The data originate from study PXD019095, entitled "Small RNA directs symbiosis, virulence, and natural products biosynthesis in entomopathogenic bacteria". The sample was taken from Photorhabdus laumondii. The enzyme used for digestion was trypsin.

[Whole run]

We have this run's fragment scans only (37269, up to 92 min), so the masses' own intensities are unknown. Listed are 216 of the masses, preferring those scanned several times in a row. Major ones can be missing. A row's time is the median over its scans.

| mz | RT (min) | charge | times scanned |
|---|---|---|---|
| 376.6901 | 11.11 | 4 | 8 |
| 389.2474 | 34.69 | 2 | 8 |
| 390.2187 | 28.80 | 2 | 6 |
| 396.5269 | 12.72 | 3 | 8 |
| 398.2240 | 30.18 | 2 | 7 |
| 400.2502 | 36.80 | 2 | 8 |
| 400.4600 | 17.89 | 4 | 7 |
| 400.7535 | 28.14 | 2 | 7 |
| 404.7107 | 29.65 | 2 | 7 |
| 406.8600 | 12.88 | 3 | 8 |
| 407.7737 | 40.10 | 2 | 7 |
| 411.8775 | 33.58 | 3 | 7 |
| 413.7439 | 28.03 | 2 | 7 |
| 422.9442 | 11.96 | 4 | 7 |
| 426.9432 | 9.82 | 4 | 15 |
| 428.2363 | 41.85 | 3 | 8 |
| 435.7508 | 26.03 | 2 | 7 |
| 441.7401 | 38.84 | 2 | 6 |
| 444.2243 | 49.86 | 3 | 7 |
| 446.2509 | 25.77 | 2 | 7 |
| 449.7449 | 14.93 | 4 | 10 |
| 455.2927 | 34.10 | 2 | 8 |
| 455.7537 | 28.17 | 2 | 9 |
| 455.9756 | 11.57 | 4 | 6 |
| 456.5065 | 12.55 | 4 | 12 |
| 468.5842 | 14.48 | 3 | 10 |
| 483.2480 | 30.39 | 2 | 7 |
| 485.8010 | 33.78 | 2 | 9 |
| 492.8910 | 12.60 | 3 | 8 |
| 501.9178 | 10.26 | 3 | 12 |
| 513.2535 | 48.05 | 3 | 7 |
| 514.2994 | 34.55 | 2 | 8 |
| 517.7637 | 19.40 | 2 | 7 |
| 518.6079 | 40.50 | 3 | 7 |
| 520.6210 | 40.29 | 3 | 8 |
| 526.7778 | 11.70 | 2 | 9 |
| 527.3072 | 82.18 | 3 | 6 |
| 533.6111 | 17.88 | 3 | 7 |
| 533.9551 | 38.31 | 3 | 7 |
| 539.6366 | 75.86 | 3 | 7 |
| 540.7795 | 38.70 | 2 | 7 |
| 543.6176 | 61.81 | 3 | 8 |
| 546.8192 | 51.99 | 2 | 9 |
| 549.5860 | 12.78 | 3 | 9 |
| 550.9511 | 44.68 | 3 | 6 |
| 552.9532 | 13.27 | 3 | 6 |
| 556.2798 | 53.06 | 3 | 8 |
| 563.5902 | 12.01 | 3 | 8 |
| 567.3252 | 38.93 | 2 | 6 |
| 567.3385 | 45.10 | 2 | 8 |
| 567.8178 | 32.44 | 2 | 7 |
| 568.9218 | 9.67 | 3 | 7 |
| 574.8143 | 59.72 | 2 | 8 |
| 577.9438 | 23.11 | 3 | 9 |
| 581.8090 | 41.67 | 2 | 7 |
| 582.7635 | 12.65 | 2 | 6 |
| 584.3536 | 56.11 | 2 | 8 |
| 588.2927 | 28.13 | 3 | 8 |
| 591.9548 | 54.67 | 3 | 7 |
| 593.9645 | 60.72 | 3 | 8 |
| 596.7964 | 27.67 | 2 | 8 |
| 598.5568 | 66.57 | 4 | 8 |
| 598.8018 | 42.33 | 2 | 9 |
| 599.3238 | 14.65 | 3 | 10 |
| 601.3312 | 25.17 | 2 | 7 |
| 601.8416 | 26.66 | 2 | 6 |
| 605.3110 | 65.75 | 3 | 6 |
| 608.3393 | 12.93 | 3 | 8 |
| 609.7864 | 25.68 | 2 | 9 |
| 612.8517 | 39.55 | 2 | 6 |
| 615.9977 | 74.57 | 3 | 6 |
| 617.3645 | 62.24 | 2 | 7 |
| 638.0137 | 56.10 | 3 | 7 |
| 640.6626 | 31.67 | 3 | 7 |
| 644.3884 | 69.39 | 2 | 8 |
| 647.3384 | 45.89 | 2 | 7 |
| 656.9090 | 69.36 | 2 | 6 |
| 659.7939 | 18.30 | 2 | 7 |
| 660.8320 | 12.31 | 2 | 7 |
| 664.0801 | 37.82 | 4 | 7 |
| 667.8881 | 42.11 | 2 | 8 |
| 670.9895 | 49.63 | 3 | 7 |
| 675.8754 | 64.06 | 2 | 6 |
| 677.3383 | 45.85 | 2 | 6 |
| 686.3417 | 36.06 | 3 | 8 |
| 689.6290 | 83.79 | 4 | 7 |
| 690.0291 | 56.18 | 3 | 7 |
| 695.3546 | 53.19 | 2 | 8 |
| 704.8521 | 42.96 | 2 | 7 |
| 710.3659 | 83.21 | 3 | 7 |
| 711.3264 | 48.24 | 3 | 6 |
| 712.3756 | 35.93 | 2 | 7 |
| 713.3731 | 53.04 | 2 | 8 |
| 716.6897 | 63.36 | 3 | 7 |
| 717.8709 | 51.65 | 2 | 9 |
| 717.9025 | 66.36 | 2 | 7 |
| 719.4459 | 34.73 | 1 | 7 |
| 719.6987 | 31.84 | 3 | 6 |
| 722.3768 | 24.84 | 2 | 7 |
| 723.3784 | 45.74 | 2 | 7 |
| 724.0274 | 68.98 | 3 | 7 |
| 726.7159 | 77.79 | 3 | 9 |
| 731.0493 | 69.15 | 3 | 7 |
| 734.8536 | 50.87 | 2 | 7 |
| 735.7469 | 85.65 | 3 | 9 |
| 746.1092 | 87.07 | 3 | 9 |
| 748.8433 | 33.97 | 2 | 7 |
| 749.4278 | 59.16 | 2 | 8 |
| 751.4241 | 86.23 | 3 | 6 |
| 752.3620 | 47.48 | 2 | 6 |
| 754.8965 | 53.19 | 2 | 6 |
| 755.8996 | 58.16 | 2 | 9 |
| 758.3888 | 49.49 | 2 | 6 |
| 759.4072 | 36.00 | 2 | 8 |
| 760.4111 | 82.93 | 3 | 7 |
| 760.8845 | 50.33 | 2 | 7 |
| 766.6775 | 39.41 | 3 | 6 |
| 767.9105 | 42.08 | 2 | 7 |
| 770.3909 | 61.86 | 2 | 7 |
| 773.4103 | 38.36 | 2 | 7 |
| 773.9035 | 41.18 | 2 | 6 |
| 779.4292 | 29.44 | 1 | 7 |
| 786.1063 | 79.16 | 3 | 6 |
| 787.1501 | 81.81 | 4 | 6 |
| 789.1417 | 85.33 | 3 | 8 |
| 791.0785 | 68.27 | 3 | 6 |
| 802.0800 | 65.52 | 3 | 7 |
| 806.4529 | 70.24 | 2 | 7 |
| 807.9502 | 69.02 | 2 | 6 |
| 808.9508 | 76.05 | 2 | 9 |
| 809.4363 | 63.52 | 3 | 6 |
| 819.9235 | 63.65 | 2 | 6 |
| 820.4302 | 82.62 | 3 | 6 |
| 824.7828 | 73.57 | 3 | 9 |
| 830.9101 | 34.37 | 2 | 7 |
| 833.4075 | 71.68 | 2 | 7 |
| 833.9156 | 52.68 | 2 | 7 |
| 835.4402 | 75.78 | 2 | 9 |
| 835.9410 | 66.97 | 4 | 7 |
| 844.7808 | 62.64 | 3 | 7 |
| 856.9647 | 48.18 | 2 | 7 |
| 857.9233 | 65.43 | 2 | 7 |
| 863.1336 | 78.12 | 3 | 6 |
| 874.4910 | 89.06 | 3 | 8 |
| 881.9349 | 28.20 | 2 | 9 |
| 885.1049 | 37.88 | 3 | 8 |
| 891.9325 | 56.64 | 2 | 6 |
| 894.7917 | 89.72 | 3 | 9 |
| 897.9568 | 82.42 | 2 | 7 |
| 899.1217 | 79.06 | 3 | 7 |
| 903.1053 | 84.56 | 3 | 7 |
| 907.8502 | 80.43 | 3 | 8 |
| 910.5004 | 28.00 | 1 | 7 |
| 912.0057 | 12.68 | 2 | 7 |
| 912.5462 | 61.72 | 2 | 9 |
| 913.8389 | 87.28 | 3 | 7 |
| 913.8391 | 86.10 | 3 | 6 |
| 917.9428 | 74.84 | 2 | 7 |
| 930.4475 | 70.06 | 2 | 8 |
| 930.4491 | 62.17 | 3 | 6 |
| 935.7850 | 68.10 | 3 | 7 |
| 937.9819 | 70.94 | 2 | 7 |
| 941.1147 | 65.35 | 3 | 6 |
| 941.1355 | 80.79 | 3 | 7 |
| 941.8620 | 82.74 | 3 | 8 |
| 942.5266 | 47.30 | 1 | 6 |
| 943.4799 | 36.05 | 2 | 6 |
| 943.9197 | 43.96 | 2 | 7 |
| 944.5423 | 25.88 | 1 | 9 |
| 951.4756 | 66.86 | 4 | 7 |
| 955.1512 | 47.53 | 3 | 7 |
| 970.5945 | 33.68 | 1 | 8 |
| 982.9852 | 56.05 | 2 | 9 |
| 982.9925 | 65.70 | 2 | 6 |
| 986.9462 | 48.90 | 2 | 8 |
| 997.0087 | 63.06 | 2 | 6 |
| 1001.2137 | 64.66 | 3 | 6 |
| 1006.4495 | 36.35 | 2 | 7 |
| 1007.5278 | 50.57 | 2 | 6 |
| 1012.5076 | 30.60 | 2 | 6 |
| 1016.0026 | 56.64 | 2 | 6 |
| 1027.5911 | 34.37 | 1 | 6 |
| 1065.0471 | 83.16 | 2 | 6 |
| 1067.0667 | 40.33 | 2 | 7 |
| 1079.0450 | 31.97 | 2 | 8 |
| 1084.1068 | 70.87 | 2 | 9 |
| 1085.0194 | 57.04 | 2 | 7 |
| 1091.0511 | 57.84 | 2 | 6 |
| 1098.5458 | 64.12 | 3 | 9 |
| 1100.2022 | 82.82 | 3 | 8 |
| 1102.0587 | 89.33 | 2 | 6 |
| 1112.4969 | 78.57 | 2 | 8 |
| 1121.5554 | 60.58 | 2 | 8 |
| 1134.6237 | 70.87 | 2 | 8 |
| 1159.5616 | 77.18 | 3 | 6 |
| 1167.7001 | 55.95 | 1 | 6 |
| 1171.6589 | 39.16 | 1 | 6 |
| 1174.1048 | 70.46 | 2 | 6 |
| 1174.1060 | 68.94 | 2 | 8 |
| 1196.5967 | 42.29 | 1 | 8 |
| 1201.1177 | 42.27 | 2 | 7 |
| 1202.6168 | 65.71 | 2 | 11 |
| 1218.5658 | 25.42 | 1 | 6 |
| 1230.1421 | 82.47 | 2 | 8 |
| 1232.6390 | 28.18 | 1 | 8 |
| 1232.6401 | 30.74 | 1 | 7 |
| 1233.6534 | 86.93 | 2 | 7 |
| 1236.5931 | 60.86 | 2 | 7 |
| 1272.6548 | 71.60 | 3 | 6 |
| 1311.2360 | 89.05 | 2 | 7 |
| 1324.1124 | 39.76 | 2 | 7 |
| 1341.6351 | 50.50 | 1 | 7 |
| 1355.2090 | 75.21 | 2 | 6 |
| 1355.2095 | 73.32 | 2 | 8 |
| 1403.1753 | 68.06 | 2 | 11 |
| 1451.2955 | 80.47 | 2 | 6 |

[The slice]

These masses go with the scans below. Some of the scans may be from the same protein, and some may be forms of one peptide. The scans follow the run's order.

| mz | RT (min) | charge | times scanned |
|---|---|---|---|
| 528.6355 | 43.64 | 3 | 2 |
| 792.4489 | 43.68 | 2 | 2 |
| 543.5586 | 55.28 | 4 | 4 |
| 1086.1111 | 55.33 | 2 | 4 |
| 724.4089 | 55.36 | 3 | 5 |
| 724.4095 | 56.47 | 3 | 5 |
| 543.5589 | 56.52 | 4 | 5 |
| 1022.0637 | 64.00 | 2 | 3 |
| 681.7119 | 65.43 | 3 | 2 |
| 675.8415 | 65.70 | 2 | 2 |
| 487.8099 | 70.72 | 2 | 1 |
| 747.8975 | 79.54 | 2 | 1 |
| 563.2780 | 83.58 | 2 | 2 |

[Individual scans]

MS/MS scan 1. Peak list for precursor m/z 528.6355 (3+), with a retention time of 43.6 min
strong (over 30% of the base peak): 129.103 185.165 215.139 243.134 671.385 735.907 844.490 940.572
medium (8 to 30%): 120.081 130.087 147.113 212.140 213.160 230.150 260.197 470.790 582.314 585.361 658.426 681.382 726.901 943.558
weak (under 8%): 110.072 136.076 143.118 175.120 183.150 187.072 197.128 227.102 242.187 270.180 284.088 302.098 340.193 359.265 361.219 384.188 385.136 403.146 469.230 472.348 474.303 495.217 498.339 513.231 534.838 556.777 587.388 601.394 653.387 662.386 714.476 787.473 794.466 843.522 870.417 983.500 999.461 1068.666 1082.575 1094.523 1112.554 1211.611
Ions assigned: 147.113 y1 +K, 260.197 y2 +L, 359.265 y3 +V, 472.348 y4 +L, 601.394 y5 +E, 714.476 y6 +L, 843.522 y7 +E, 940.572 y8 +P, 470.790 y8^2, 1068.666 y9 +K, 534.838 y9^2, 585.361 y10^2 +T, 671.385 y12^2 +GD, 735.907 y13^2 +E, 243.134 b2 +IE, 870.417 b8, 983.500 b9 +L, 1112.554 b10 +E, 556.777 b10^2, 129.103 y1-H2O, 130.087 y1-NH3, 242.187 y2-H2O, 662.386 y12-H2O^2, 726.901 y13-H2O^2, 215.139 a2, 187.072 int EG, 212.140 int TK-H2O, 227.102 int PE, 230.150 int TK, 284.088 int EGD-H2O, 302.098 int EGD, 340.193 int PEL, 403.146 int EGDT, 469.230 int PELE, 582.314 int PELEL, 681.382 int PELELV
ID: IEGDTKPELELVLK
Posterior probability: 99%
Probable co-eluting peptide: LVGEALISVR, 2+, precursor 528.83. Ions: 175.120 y1, 213.160 b2, 270.180 b3, 361.219 y3, 474.303 y4, 587.388 y5, 658.426 y6, 787.473 y7, 844.490 y8, 943.558 y9

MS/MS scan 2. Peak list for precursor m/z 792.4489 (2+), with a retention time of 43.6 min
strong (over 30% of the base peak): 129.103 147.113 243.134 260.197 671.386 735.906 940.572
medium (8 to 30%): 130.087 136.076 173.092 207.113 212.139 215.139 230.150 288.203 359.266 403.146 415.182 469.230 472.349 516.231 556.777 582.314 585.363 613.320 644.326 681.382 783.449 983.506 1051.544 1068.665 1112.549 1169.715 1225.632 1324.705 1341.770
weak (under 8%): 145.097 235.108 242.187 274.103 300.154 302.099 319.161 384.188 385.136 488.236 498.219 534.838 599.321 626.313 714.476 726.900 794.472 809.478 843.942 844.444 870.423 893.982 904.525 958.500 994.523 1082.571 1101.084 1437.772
The same neutral mass as scan 1, in a different charge state and at about the same time. Recurring here: that scan's y4, y6, y8, y9, y9^2, y10^2, y12^2 and y13^2.
Ions assigned: 147.113 y1 +K, 260.197 y2 +L, 359.266 y3 +V, 472.349 y4 +L, 714.476 y6 +LE, 940.572 y8 +PE, 1068.665 y9 +K, 534.838 y9^2, 1169.715 y10 +T, 585.363 y10^2, 1341.770 y12 +GD, 671.386 y12^2, 735.906 y13^2 +E, 243.134 b2 +IE, 300.154 b3 +G, 415.182 b4 +D, 516.231 b5 +T, 644.326 b6 +K, 870.423 b8 +PE, 983.506 b9 +L, 1112.549 b10 +E, 556.777 b10^2, 1225.632 b11 +L, 613.320 b11^2, 1324.705 b12 +V, 1437.772 b13 +L, 129.103 y1-H2O, 130.087 y1-NH3, 242.187 y2-H2O, 726.900 y13-H2O^2, 498.219 b5-H2O, 626.313 b6-H2O, 215.139 a2, 488.236 a5, 783.449 p-H2O^2, 212.139 int TK-H2O, 230.150 int TK, 274.103 int GDT, 302.099 int EGD, 403.146 int EGDT, 469.230 int PELE, 582.314 int PELEL, 681.382 int PELELV
ID: IEGDTKPELELVLK
Posterior probability: 99%

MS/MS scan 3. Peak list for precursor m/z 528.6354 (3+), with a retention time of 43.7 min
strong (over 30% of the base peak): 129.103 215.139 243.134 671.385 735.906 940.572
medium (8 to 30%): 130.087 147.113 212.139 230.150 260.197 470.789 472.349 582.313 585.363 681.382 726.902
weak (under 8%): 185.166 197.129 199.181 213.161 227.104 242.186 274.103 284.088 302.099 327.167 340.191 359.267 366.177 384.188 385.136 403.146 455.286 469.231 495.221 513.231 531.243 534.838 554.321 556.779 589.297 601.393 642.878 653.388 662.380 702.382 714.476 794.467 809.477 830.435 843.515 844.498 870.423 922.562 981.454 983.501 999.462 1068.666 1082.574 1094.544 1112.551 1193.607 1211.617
The same precursor as scan 1 and at about the same time. The peaks in common include that scan's y7, y8, y8^2, y9, y9^2, y10^2, y12^2 and y13^2.
Ions assigned: 147.113 y1 +K, 260.197 y2 +L, 359.267 y3 +V, 472.349 y4 +L, 601.393 y5 +E, 714.476 y6 +L, 843.515 y7 +E, 940.572 y8 +P, 470.789 y8^2, 1068.666 y9 +K, 534.838 y9^2, 585.363 y10^2 +T, 642.878 y11^2 +D, 671.385 y12^2 +G, 735.906 y13^2 +E, 243.134 b2 +IE, 870.423 b8, 983.501 b9 +L, 1112.551 b10 +E, 556.779 b10^2, 129.103 y1-H2O, 130.087 y1-NH3, 242.186 y2-H2O, 922.562 y8-H2O, 662.380 y12-H2O^2, 726.902 y13-H2O^2, 1094.544 b10-H2O, 215.139 a2, 185.166 int LV-CO, 212.139 int TK-H2O, 213.161 int LV, 227.104 int PE, 230.150 int TK, 274.103 int GDT, 284.088 int EGD-H2O, 302.099 int EGD, 340.191 int PEL, 403.146 int EGDT, 455.286 int LELV, 469.231 int PELE, 582.313 int PELEL, 681.382 int PELELV
ID: IEGDTKPELELVLK
Posterior probability: 99%

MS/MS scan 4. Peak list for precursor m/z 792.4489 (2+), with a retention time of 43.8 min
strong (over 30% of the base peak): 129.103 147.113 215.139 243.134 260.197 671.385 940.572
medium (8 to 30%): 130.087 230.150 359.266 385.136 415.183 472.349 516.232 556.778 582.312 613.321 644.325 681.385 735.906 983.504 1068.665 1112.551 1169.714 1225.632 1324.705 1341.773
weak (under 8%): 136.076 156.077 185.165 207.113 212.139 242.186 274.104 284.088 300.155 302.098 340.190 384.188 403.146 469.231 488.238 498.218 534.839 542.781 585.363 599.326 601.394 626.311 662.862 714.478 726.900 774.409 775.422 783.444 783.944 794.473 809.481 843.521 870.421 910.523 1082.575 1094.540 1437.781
Same precursor as scan 2 and at about the same time. Shared peaks include that scan's y8, y9, y9^2, y10, y10^2, y12, y12^2 and y13^2.
Ions assigned: 147.113 y1 +K, 260.197 y2 +L, 359.266 y3 +V, 472.349 y4 +L, 601.394 y5 +E, 714.478 y6 +L, 843.521 y7 +E, 940.572 y8 +P, 1068.665 y9 +K, 534.839 y9^2, 1169.714 y10 +T, 585.363 y10^2, 1341.773 y12 +GD, 671.385 y12^2, 735.906 y13^2 +E, 243.134 b2 +IE, 300.155 b3 +G, 415.183 b4 +D, 516.232 b5 +T, 644.325 b6 +K, 870.421 b8 +PE, 983.504 b9 +L, 1112.551 b10 +E, 556.778 b10^2, 1225.632 b11 +L, 613.321 b11^2, 1324.705 b12 +V, 1437.781 b13 +L, 129.103 y1-H2O, 130.087 y1-NH3, 242.186 y2-H2O, 726.900 y13-H2O^2, 498.218 b5-H2O, 626.311 b6-H2O, 1094.540 b10-H2O, 215.139 a2, 488.238 a5, 783.444 p-H2O^2, 212.139 int TK-H2O, 230.150 int TK, 274.104 int GDT, 284.088 int EGD-H2O, 302.098 int EGD, 340.190 int PEL, 403.146 int EGDT, 469.231 int PELE, 582.312 int PELEL, 681.385 int PELELV, 783.944 p-H2O^2 M+1
ID: IEGDTKPELELVLK
Posterior probability: 99%

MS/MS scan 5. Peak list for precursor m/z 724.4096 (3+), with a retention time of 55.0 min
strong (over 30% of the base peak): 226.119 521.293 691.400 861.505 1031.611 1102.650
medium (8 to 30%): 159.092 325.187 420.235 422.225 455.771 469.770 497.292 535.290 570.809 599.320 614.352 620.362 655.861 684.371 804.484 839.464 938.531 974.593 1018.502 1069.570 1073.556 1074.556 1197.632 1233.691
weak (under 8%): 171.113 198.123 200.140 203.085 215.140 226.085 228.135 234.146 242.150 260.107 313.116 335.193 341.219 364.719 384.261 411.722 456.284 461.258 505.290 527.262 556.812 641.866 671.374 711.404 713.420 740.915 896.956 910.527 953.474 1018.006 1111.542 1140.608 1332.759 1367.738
Ions assigned: 234.146 y2 +SK, 335.193 y3 +T, 422.225 y4 +S, 521.293 y5 +V, 620.362 y6 +V, 691.400 y7 +A, 804.484 y8 +I, 861.505 y9 +G, 974.593 y10 +L, 1031.611 y11 +G, 1102.650 y12 +A, 1233.691 y13 +M, 1332.759 y14 +V, 614.352 b5, 711.404 b6 +P, 839.464 b7 +Q, 420.235 b7^2, 938.531 b8 +V, 469.770 b8^2, 1069.570 b9 +M, 535.290 b9^2, 1140.608 b10 +A, 570.809 b10^2, 1197.632 b11 +G, 599.320 b11^2, 655.861 b12^2 +L, 1367.738 b13 +G, 684.371 b13^2, 740.915 b14^2 +I, 411.722 b7-NH3^2, 461.258 b8-NH3^2, 910.527 a8, 171.113 int GL, 198.123 int PQ-CO, 200.140 int QV-CO, 203.085 int MA, 226.119 int PQ, 228.135 int QV, 242.150 int AGL, 260.107 int MAG, 325.187 int PQV, 341.219 int GLGI, 527.262 int PQVMA
ID: KKDELPQVMAGLGIAVVSTSK
Posterior probability: 99%

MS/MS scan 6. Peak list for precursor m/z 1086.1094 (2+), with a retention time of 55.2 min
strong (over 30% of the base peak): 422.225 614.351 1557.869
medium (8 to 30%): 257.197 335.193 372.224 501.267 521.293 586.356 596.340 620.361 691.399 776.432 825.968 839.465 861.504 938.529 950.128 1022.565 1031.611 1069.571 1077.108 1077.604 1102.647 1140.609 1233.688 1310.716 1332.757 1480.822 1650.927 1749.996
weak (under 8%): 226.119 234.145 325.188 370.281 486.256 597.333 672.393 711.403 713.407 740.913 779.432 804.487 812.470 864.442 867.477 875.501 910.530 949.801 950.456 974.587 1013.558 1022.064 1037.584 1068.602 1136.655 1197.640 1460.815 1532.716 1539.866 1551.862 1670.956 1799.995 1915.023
The same neutral mass as scan 5, at another charge and at about the same time. Recurring here: scan 5's y7, y8, y9, y10, y11, y12, y13 and y14.
Ions assigned: 234.145 y2 +SK, 335.193 y3 +T, 422.225 y4 +S, 521.293 y5 +V, 620.361 y6 +V, 691.399 y7 +A, 804.487 y8 +I, 861.504 y9 +G, 974.587 y10 +L, 1031.611 y11 +G, 1102.647 y12 +A, 1233.688 y13 +M, 1332.757 y14 +V, 1460.815 y15 +Q, 1557.869 y16 +P, 779.432 y16^2, 1670.956 y17 +L, 1799.995 y18 +E, 1915.023 y19 +D, 1022.064 y20^2 +K, 257.197 b2 +KK, 372.224 b3 +D, 501.267 b4 +E, 614.351 b5 +L, 711.403 b6 +P, 839.465 b7 +Q, 938.529 b8 +V, 1069.571 b9 +M, 1140.609 b10 +A, 1197.640 b11 +G, 1310.716 b12 +L, 1480.822 b14 +GI, 740.913 b14^2, 1551.862 b15 +A, 776.432 b15^2, 1650.927 b16 +V, 825.968 b16^2, 1749.996 b17 +V, 875.501 b17^2, 1539.866 y16-H2O, 1013.558 y20-NH3^2, 596.340 b5-H2O, 586.356 a5, 910.530 a8, 1077.108 p-H2O^2, 1077.604 p-NH3^2, 226.119 int PQ, 325.188 int PQV, 486.256 int KDEL, 1022.565 y20^2 M+1
ID: KKDELPQVMAGLGIAVVSTSK
Posterior probability: 99%

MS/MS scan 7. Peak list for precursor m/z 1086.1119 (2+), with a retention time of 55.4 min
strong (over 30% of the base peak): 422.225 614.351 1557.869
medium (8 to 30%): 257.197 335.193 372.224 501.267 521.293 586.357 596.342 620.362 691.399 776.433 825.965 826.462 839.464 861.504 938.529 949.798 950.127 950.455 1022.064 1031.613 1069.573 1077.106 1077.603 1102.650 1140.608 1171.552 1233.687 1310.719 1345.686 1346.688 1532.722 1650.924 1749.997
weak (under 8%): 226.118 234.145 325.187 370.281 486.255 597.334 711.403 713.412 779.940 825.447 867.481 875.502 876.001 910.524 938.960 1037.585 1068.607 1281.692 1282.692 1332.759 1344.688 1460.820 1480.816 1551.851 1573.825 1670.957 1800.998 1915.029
Same neutral mass as scan 5, in a different charge state and at about the same time. The peaks in common include that scan's y5, y6, y7, y9, y11, y12, y13 and y14.
Ions assigned: 234.145 y2 +SK, 335.193 y3 +T, 422.225 y4 +S, 521.293 y5 +V, 620.362 y6 +V, 691.399 y7 +A, 861.504 y9 +GI, 1031.613 y11 +GL, 1102.650 y12 +A, 1233.687 y13 +M, 1332.759 y14 +V, 1460.820 y15 +Q, 1557.869 y16 +P, 1670.957 y17 +L, 1915.029 y19 +DE, 1022.064 y20^2 +K, 257.197 b2 +KK, 372.224 b3 +D, 501.267 b4 +E, 614.351 b5 +L, 711.403 b6 +P, 839.464 b7 +Q, 938.529 b8 +V, 1069.573 b9 +M, 1140.608 b10 +A, 1310.719 b12 +GL, 1480.816 b14 +GI, 1551.851 b15 +A, 776.433 b15^2, 1650.924 b16 +V, 825.965 b16^2, 1749.997 b17 +V, 875.502 b17^2, 596.342 b5-H2O, 586.357 a5, 910.524 a8, 1077.106 p-H2O^2, 1077.603 p-NH3^2, 226.118 int PQ, 325.187 int PQV, 486.255 int KDEL, 826.462 b16^2 M+1, 876.001 b17^2 M+1
ID: KKDELPQVMAGLGIAVVSTSK
Posterior probability: 99%

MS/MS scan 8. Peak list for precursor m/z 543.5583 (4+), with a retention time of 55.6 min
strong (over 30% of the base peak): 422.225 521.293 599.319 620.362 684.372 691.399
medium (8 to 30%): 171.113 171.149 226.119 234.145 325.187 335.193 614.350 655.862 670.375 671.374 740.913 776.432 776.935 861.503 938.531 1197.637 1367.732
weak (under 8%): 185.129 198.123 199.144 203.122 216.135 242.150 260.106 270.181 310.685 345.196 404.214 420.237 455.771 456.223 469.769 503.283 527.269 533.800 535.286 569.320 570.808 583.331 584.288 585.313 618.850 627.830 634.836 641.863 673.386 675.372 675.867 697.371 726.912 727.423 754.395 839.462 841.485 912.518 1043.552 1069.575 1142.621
The same neutral mass as scan 6, in a different charge state and at about the same time. The peaks in common include scan 6's b15^2, y2, y3, y4, y5, y6, y7 and y9.
Ions assigned: 234.145 y2 +SK, 335.193 y3 +T, 422.225 y4 +S, 521.293 y5 +V, 620.362 y6 +V, 310.685 y6^2, 691.399 y7 +A, 861.503 y9 +GI, 614.350 b5, 839.462 b7 +PQ, 420.237 b7^2, 938.531 b8 +V, 469.769 b8^2, 1069.575 b9 +M, 535.286 b9^2, 570.808 b10^2 +A, 1197.637 b11 +G, 599.319 b11^2, 655.862 b12^2 +L, 1367.732 b13 +G, 684.372 b13^2, 740.913 b14^2 +I, 776.432 b15^2 +A, 216.135 y2-H2O, 404.214 y4-H2O, 503.283 y5-H2O, 673.386 y7-H2O, 675.372 b13-H2O^2, 171.113 int GL, 171.149 int VV-CO, 185.129 int IA, 198.123 int PQ-CO, 199.144 int VV, 226.119 int PQ, 242.150 int AGL, 260.106 int MAG, 270.181 int AVV, 325.187 int PQV, 456.223 int PQVM, 527.269 int PQVMA, 584.288 int PQVMAG, 675.867 b13-H2O^2 M+1, 776.935 b15^2 M+1
ID: KKDELPQVMAGLGIAVVSTSK
Posterior probability: 99%

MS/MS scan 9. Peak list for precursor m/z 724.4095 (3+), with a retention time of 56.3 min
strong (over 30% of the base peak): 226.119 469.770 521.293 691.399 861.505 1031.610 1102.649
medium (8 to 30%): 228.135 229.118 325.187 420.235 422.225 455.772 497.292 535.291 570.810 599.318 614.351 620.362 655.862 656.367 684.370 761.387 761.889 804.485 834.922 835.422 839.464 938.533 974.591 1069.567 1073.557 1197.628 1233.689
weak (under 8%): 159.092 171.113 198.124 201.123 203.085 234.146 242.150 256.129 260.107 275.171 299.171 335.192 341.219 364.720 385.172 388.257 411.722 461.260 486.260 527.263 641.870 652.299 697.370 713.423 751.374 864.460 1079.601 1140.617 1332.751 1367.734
The same precursor as scan 5. Shared peaks include scan 5's y7, y8, y9, y10, y11, y12, y13 and y14.
Ions assigned: 234.146 y2 +SK, 335.192 y3 +T, 422.225 y4 +S, 521.293 y5 +V, 620.362 y6 +V, 691.399 y7 +A, 804.485 y8 +I, 861.505 y9 +G, 974.591 y10 +L, 1031.610 y11 +G, 1102.649 y12 +A, 1233.689 y13 +M, 1332.751 y14 +V, 614.351 b5, 839.464 b7 +PQ, 420.235 b7^2, 938.533 b8 +V, 469.770 b8^2, 1069.567 b9 +M, 535.291 b9^2, 1140.617 b10 +A, 570.810 b10^2, 1197.628 b11 +G, 599.318 b11^2, 655.862 b12^2 +L, 1367.734 b13 +G, 684.370 b13^2, 411.722 b7-NH3^2, 461.260 b8-NH3^2, 171.113 int GL, 198.124 int PQ-CO, 203.085 int MA, 226.119 int PQ, 228.135 int QV, 242.150 int AGL, 260.107 int MAG, 299.171 int AGLG, 325.187 int PQV, 341.219 int GLGI, 486.260 int KDEL, 527.263 int PQVMA, 656.367 b12^2 M+1
ID: KKDELPQVMAGLGIAVVSTSK
Posterior probability: 99%

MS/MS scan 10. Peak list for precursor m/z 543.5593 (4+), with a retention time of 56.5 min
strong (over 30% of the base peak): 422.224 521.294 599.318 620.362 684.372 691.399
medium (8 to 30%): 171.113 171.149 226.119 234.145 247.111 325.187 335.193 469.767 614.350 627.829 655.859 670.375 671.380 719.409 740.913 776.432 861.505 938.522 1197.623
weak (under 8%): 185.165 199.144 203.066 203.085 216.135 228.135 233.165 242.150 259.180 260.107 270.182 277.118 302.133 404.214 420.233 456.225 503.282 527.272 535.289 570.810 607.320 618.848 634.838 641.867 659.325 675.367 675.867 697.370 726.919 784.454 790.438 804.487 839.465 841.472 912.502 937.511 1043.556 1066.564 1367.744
Same neutral mass as scan 5, in a different charge state, but 2 min later. Recurring here: scan 5's y2, y3, y4, y5, y6, y7, y8 and y9.
Ions assigned: 234.145 y2 +SK, 335.193 y3 +T, 422.224 y4 +S, 521.294 y5 +V, 620.362 y6 +V, 691.399 y7 +A, 804.487 y8 +I, 861.505 y9 +G, 614.350 b5, 839.465 b7 +PQ, 420.233 b7^2, 938.522 b8 +V, 469.767 b8^2, 535.289 b9^2 +M, 570.810 b10^2 +A, 1197.623 b11 +G, 599.318 b11^2, 655.859 b12^2 +L, 1367.744 b13 +G, 684.372 b13^2, 740.913 b14^2 +I, 776.432 b15^2 +A, 216.135 y2-H2O, 404.214 y4-H2O, 503.282 y5-H2O, 675.367 b13-H2O^2, 171.113 int GL, 171.149 int VV-CO, 199.144 int VV, 203.085 int MA, 226.119 int PQ, 228.135 int QV, 242.150 int AGL, 260.107 int MAG, 270.182 int AVV, 325.187 int PQV, 456.225 int PQVM, 527.272 int PQVMA, 675.867 b13-H2O^2 M+1
ID: KKDELPQVMAGLGIAVVSTSK
Posterior probability: 99%

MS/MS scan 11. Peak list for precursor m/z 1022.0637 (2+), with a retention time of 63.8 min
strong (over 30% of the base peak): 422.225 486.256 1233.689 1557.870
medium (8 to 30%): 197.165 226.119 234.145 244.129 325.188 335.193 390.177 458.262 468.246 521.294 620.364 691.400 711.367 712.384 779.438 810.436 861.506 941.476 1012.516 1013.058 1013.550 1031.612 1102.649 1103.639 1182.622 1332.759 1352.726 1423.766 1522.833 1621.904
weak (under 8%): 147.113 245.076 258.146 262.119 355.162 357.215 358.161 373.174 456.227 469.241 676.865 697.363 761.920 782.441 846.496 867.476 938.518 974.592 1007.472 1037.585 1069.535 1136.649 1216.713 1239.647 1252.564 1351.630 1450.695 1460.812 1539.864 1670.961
Compared with scan 8, this peptide measures about 128.09 Da lighter. Shared peaks include scan 8's y2, y3, y4, y5, y6, y7 and y9. Moved by the same mass: scan 8's b5 to 486.256 (b4 here), b7 to 711.367 (b6 here), b8 to 810.436 (b7 here), b9 to 941.476 (b8 here), b11 to 1069.535 (b10 here).
Ions assigned: 147.113 y1 +K, 234.145 y2 +S, 335.193 y3 +T, 422.225 y4 +S, 521.294 y5 +V, 620.364 y6 +V, 691.400 y7 +A, 861.506 y9 +GI, 974.592 y10 +L, 1031.612 y11 +G, 1102.649 y12 +A, 1233.689 y13 +M, 1332.759 y14 +V, 1460.812 y15 +Q, 1557.870 y16 +P, 779.438 y16^2, 1670.961 y17 +L, 244.129 b2 +KD, 373.174 b3 +E, 486.256 b4 +L, 711.367 b6 +PQ, 810.436 b7 +V, 941.476 b8 +M, 1012.516 b9 +A, 1069.535 b10 +G, 1182.622 b11 +L, 1239.647 b12 +G, 1352.726 b13 +I, 676.865 b13^2, 1423.766 b14 +A, 712.384 b14^2, 1522.833 b15 +V, 761.920 b15^2, 1621.904 b16 +V, 1539.864 y16-H2O, 226.119 b2-H2O, 355.162 b3-H2O, 468.246 b4-H2O, 458.262 a4, 782.441 a7, 1013.058 p-H2O^2, 1013.550 p-NH3^2, 245.076 int DE, 325.188 int PQV, 357.215 int AVVS, 358.161 int DEL, 456.227 int PQVM, 1103.639 y12 M+1
ID: KDELPQVMAGLGIAVVSTSK
Posterior probability: 99%

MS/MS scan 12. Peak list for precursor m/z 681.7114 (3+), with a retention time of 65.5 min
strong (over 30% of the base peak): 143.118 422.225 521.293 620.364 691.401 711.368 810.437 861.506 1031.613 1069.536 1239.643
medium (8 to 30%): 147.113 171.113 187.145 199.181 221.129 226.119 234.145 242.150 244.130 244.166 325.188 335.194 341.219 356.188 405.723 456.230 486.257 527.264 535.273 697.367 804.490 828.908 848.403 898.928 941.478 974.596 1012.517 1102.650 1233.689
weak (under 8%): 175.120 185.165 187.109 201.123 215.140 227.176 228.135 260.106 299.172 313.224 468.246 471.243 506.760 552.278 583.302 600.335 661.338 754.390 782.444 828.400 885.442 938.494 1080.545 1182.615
The same neutral mass as scan 11, at another charge, but 2 min later. The peaks in common include scan 11's y5, y6, y7, y9, y10, y11, y12 and y13.
Ions assigned: 147.113 y1 +K, 234.145 y2 +S, 335.194 y3 +T, 422.225 y4 +S, 521.293 y5 +V, 620.364 y6 +V, 691.401 y7 +A, 804.490 y8 +I, 861.506 y9 +G, 974.596 y10 +L, 1031.613 y11 +G, 1102.650 y12 +A, 1233.689 y13 +M, 244.130 b2 +KD, 486.257 b4 +EL, 711.368 b6 +PQ, 356.188 b6^2, 810.437 b7 +V, 405.723 b7^2, 941.478 b8 +M, 471.243 b8^2, 1012.517 b9 +A, 506.760 b9^2, 1069.536 b10 +G, 535.273 b10^2, 1182.615 b11 +L, 1239.643 b12 +G, 226.119 b2-H2O, 468.246 b4-H2O, 782.444 a7, 143.118 int GL-CO, 171.113 int GL, 187.109 int VS, 228.135 int QV, 242.150 int AGL, 260.106 int MAG, 299.172 int AGLG, 325.188 int PQV, 341.219 int GLGI, 456.230 int PQVM, 527.264 int PQVMA
ID: KDELPQVMAGLGIAVVSTSK
Posterior probability: 99%

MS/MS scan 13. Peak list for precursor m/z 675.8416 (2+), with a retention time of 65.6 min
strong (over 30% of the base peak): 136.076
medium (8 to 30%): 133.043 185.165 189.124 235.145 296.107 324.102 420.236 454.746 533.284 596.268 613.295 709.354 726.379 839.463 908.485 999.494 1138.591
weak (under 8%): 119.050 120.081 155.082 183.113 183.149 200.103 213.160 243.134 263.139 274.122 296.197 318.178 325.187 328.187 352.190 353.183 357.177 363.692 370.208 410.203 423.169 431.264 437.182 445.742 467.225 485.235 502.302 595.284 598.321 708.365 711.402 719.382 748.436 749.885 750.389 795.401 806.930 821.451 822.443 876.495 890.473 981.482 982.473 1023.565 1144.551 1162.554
Ions assigned: 189.124 y2 +VA, 352.190 y3 +Y, 200.103 b2 +QA, 370.208 b4 +GL, 613.295 b7 +GGE, 726.379 b8 +I, 839.463 b9 +L, 999.494 b10 +C[Carbamidomethyl], 1162.554 b11 +Y, 353.183 b4-NH3, 410.203 b5-NH3, 467.225 b6-NH3, 595.284 b7-H2O, 596.268 b7-NH3, 708.365 b8-H2O, 709.354 b8-NH3, 821.451 b9-H2O, 822.443 b9-NH3, 982.473 b10-NH3, 1144.551 b11-H2O, 235.145 int YV-CO, 243.134 int EI, 263.139 int YV, 274.122 int LC[Carbamidomethyl], 296.107 int C[Carbamidomethyl]Y-CO, 324.102 int C[Carbamidomethyl]Y, 357.177 int LGGE, 423.169 int C[Carbamidomethyl]YV, 437.182 int LC[Carbamidomethyl]Y, 133.043 immonium C(cam), 136.076 immonium Y
ID: QAGLGGEILC[Carbamidomethyl]YVA
Posterior probability: 99%
Probable co-eluting peptide: IVDFGAFVAIGGGK, 2+, precursor 675.88. Ions: 213.160 b2, 318.178 y4, 328.187 b3, 431.264 y5, 502.302 y6, 748.436 y8, 750.389 b7, 876.495 y10, 1023.565 y11, 1138.591 y12

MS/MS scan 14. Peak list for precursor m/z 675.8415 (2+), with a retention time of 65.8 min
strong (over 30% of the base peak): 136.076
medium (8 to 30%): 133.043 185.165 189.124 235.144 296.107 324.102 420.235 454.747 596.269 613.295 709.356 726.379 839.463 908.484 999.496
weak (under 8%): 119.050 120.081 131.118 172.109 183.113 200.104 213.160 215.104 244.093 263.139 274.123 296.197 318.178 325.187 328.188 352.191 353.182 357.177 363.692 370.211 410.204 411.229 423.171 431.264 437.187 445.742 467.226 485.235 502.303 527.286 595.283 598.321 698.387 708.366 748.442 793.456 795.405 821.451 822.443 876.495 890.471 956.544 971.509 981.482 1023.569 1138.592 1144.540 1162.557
The same precursor as scan 13 and at about the same time. The peaks in common include scan 13's b4, b7, b8, b9, b10, b11, y2 and y3.
Ions assigned: 189.124 y2 +VA, 352.191 y3 +Y, 981.482 y9, 200.104 b2 +QA, 370.211 b4 +GL, 613.295 b7 +GGE, 726.379 b8 +I, 839.463 b9 +L, 999.496 b10 +C[Carbamidomethyl], 1162.557 b11 +Y, 353.182 b4-NH3, 410.204 b5-NH3, 467.226 b6-NH3, 595.283 b7-H2O, 596.269 b7-NH3, 708.366 b8-H2O, 709.356 b8-NH3, 821.451 b9-H2O, 822.443 b9-NH3, 1144.540 b11-H2O, 172.109 a2, 698.387 a8, 971.509 a10, 235.144 int YV-CO, 244.093 int GGE, 263.139 int YV, 274.123 int LC[Carbamidomethyl], 296.107 int C[Carbamidomethyl]Y-CO, 324.102 int C[Carbamidomethyl]Y, 357.177 int LGGE, 423.171 int C[Carbamidomethyl]YV, 437.187 int LC[Carbamidomethyl]Y, 133.043 immonium C(cam), 136.076 immonium Y
ID: QAGLGGEILC[Carbamidomethyl]YVA
Posterior probability: 99%
Probable co-eluting peptide: IVDFGAFVAIGGGK, 2+, precursor 675.88. Ions: 213.160 b2, 318.178 y4, 328.188 b3, 431.264 y5, 502.303 y6, 748.442 y8, 876.495 y10, 1023.569 y11, 1138.592 y12

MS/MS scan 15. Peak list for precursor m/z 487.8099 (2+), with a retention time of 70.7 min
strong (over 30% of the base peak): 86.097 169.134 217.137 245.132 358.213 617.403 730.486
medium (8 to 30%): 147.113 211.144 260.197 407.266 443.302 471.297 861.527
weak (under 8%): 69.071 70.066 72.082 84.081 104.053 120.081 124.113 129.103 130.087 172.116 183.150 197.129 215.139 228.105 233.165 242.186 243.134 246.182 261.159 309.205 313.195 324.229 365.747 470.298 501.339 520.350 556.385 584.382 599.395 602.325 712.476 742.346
Ions assigned: 147.113 y1 +K, 260.197 y2 +L, 407.266 y3 +F, 520.350 y4 +L, 617.403 y5 +P, 309.205 y5^2, 730.486 y6 +I, 365.747 y6^2, 861.527 y7 +M, 245.132 b2 +LM, 358.213 b3 +I, 129.103 y1-H2O, 130.087 y1-NH3, 242.186 y2-H2O, 217.137 a2, 183.150 int IP-CO, 211.144 int IP, 233.165 int LF-CO, 261.159 int LF, 324.229 int IPL, 471.297 int IPLF, 70.066 immonium P, 84.081 immonium K-NH3, 86.097 immonium L/I, 104.053 immonium M, 120.081 immonium F
ID: LMIPLFLK
Posterior probability: 99%

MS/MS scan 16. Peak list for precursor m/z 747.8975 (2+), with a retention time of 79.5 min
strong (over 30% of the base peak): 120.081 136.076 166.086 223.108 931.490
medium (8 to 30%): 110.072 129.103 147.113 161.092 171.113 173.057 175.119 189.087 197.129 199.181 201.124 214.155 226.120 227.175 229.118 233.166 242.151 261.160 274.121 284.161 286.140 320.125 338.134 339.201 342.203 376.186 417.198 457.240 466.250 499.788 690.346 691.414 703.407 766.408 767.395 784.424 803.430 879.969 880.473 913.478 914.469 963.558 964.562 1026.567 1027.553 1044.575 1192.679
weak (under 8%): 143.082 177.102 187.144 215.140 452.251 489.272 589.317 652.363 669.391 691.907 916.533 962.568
Ions assigned: 166.086 y1 +F, 223.108 y2 +G, 338.134 y3 +D, 242.151 b2 +QI, 669.391 b6, 784.424 b7 +D, 931.490 b8 +F, 466.250 b8^2, 1044.575 b9 +L, 320.125 y3-H2O, 652.363 b6-NH3, 766.408 b7-H2O, 767.395 b7-NH3, 913.478 b8-H2O, 914.469 b8-NH3, 457.240 b8-H2O^2, 1026.567 b9-H2O, 1027.553 b9-NH3, 214.155 a2, 173.057 int DG, 199.181 int LI-CO, 201.124 int LD-CO, 227.175 int LI, 229.118 int LD, 233.166 int FL-CO, 261.160 int FL, 286.140 int IDG, 342.203 int LID, 376.186 int LDF, 489.272 int LDFL, 120.081 immonium F
ID: QIKDALDFLIDGF
Posterior probability: 99%

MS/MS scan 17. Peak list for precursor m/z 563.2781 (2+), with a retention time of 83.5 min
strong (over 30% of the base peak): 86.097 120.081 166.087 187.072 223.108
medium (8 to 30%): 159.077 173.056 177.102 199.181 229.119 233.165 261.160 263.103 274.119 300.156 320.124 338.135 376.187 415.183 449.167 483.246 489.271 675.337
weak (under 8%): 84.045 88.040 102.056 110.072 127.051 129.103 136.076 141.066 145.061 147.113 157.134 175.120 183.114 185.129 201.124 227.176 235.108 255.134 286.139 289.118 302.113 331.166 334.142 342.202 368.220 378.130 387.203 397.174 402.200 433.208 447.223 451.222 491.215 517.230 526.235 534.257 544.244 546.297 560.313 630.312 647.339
Against scan 16, the neutral mass is about 369.24 Da lighter. Recurring here: that scan's y1, y2 and y3. Moved by the same mass: scan 16's b6 to 300.156 (b3 here), b7 to 415.183 (b4 here), b9 to 675.337 (b6 here).
Ions assigned: 166.087 y1 +F, 223.108 y2 +G, 338.135 y3 +D, 451.222 y4 +I, 187.072 b2 +DA, 300.156 b3 +L, 415.183 b4 +D, 675.337 b6 +FL, 320.124 y3-H2O, 433.208 y4-H2O, 546.297 y5-H2O, 397.174 b4-H2O, 544.244 b5-H2O, 88.040 a1, 159.077 a2, 647.339 a6, 145.061 int DG-CO, 157.134 int AL-CO, 173.056 int DG, 185.129 int AL, 199.181 int LI-CO, 201.124 int LD-CO, 227.176 int LI, 229.119 int LD, 233.165 int FL-CO, 235.108 int DF-CO, 261.160 int FL, 263.103 int DF, 286.139 int IDG, 342.202 int LID, 376.187 int LDF, 447.223 int ALDF, 489.271 int LDFL, 86.097 immonium L/I, 120.081 immonium F
ID: DALDFLIDGF
Posterior probability: 99%

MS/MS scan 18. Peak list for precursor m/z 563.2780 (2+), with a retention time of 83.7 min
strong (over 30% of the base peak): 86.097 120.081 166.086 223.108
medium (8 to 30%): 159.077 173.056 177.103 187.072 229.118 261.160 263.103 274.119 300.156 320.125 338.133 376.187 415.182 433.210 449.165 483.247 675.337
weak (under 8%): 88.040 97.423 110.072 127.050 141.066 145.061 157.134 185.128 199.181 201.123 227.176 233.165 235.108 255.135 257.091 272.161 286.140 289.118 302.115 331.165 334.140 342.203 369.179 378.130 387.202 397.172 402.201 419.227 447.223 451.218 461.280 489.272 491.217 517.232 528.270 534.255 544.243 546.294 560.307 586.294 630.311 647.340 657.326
The same precursor as scan 17 and at about the same time. Shared peaks include that scan's b2, b3, b4, b6, y1, y2, y3 and y4.
Ions assigned: 166.086 y1 +F, 223.108 y2 +G, 338.133 y3 +D, 451.218 y4 +I, 187.072 b2 +DA, 300.156 b3 +L, 415.182 b4 +D, 675.337 b6 +FL, 320.125 y3-H2O, 433.210 y4-H2O, 546.294 y5-H2O, 397.172 b4-H2O, 544.243 b5-H2O, 657.326 b6-H2O, 88.040 a1, 159.077 a2, 272.161 a3, 647.340 a6, 145.061 int DG-CO, 157.134 int AL-CO, 173.056 int DG, 185.128 int AL, 199.181 int LI-CO, 201.123 int LD-CO, 227.176 int LI, 229.118 int LD, 233.165 int FL-CO, 235.108 int DF-CO, 261.160 int FL, 263.103 int DF, 286.140 int IDG, 342.203 int LID, 376.187 int LDF, 447.223 int ALDF, 489.272 int LDFL, 86.097 immonium L/I, 120.081 immonium F
ID: DALDFLIDGF
Posterior probability: 99%

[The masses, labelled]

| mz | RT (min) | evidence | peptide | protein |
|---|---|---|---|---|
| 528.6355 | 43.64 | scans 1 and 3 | IEGDTKPELELVLK | rpsH |
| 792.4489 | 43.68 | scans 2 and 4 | IEGDTKPELELVLK | rpsH |
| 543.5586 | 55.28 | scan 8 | KKDELPQVMAGLGIAVVSTSK | rpsH |
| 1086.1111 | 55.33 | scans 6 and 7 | KKDELPQVMAGLGIAVVSTSK | rpsH |
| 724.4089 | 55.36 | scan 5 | KKDELPQVMAGLGIAVVSTSK | rpsH |
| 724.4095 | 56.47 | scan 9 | KKDELPQVMAGLGIAVVSTSK | rpsH |
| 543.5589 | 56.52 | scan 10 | KKDELPQVMAGLGIAVVSTSK | rpsH |
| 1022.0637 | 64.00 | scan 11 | KDELPQVMAGLGIAVVSTSK | rpsH |
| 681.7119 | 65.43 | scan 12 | KDELPQVMAGLGIAVVSTSK | rpsH |
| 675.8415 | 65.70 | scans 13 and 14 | QAGLGGEILC[Carbamidomethyl]YVA | rpsH |
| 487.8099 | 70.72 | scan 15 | LMIPLFLK | Toxin CcdB (A0A6L9JP64) |
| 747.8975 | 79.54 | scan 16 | QIKDALDFLIDGF | Toxin CcdB (A0A6L9JP64) |
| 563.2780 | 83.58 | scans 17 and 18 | DALDFLIDGF | Toxin CcdB (A0A6L9JP64) |

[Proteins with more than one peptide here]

- Scans 1, 2, 3, 4, 5, 6, 7, 8, 9, 10, 11, 12, 13 and 14: 4 peptides of Small ribosomal subunit protein uS8 (rpsH, Q7MYG5). These scans cover residues 51-64, 88-108 and 118-130 of its 130 residues.
- Scans 15, 16, 17 and 18: 3 peptides of Toxin CcdB (GPY51_20180, A0A6L9JP64). These scans cover residues 32-39 and 89-101 of its 101 residues.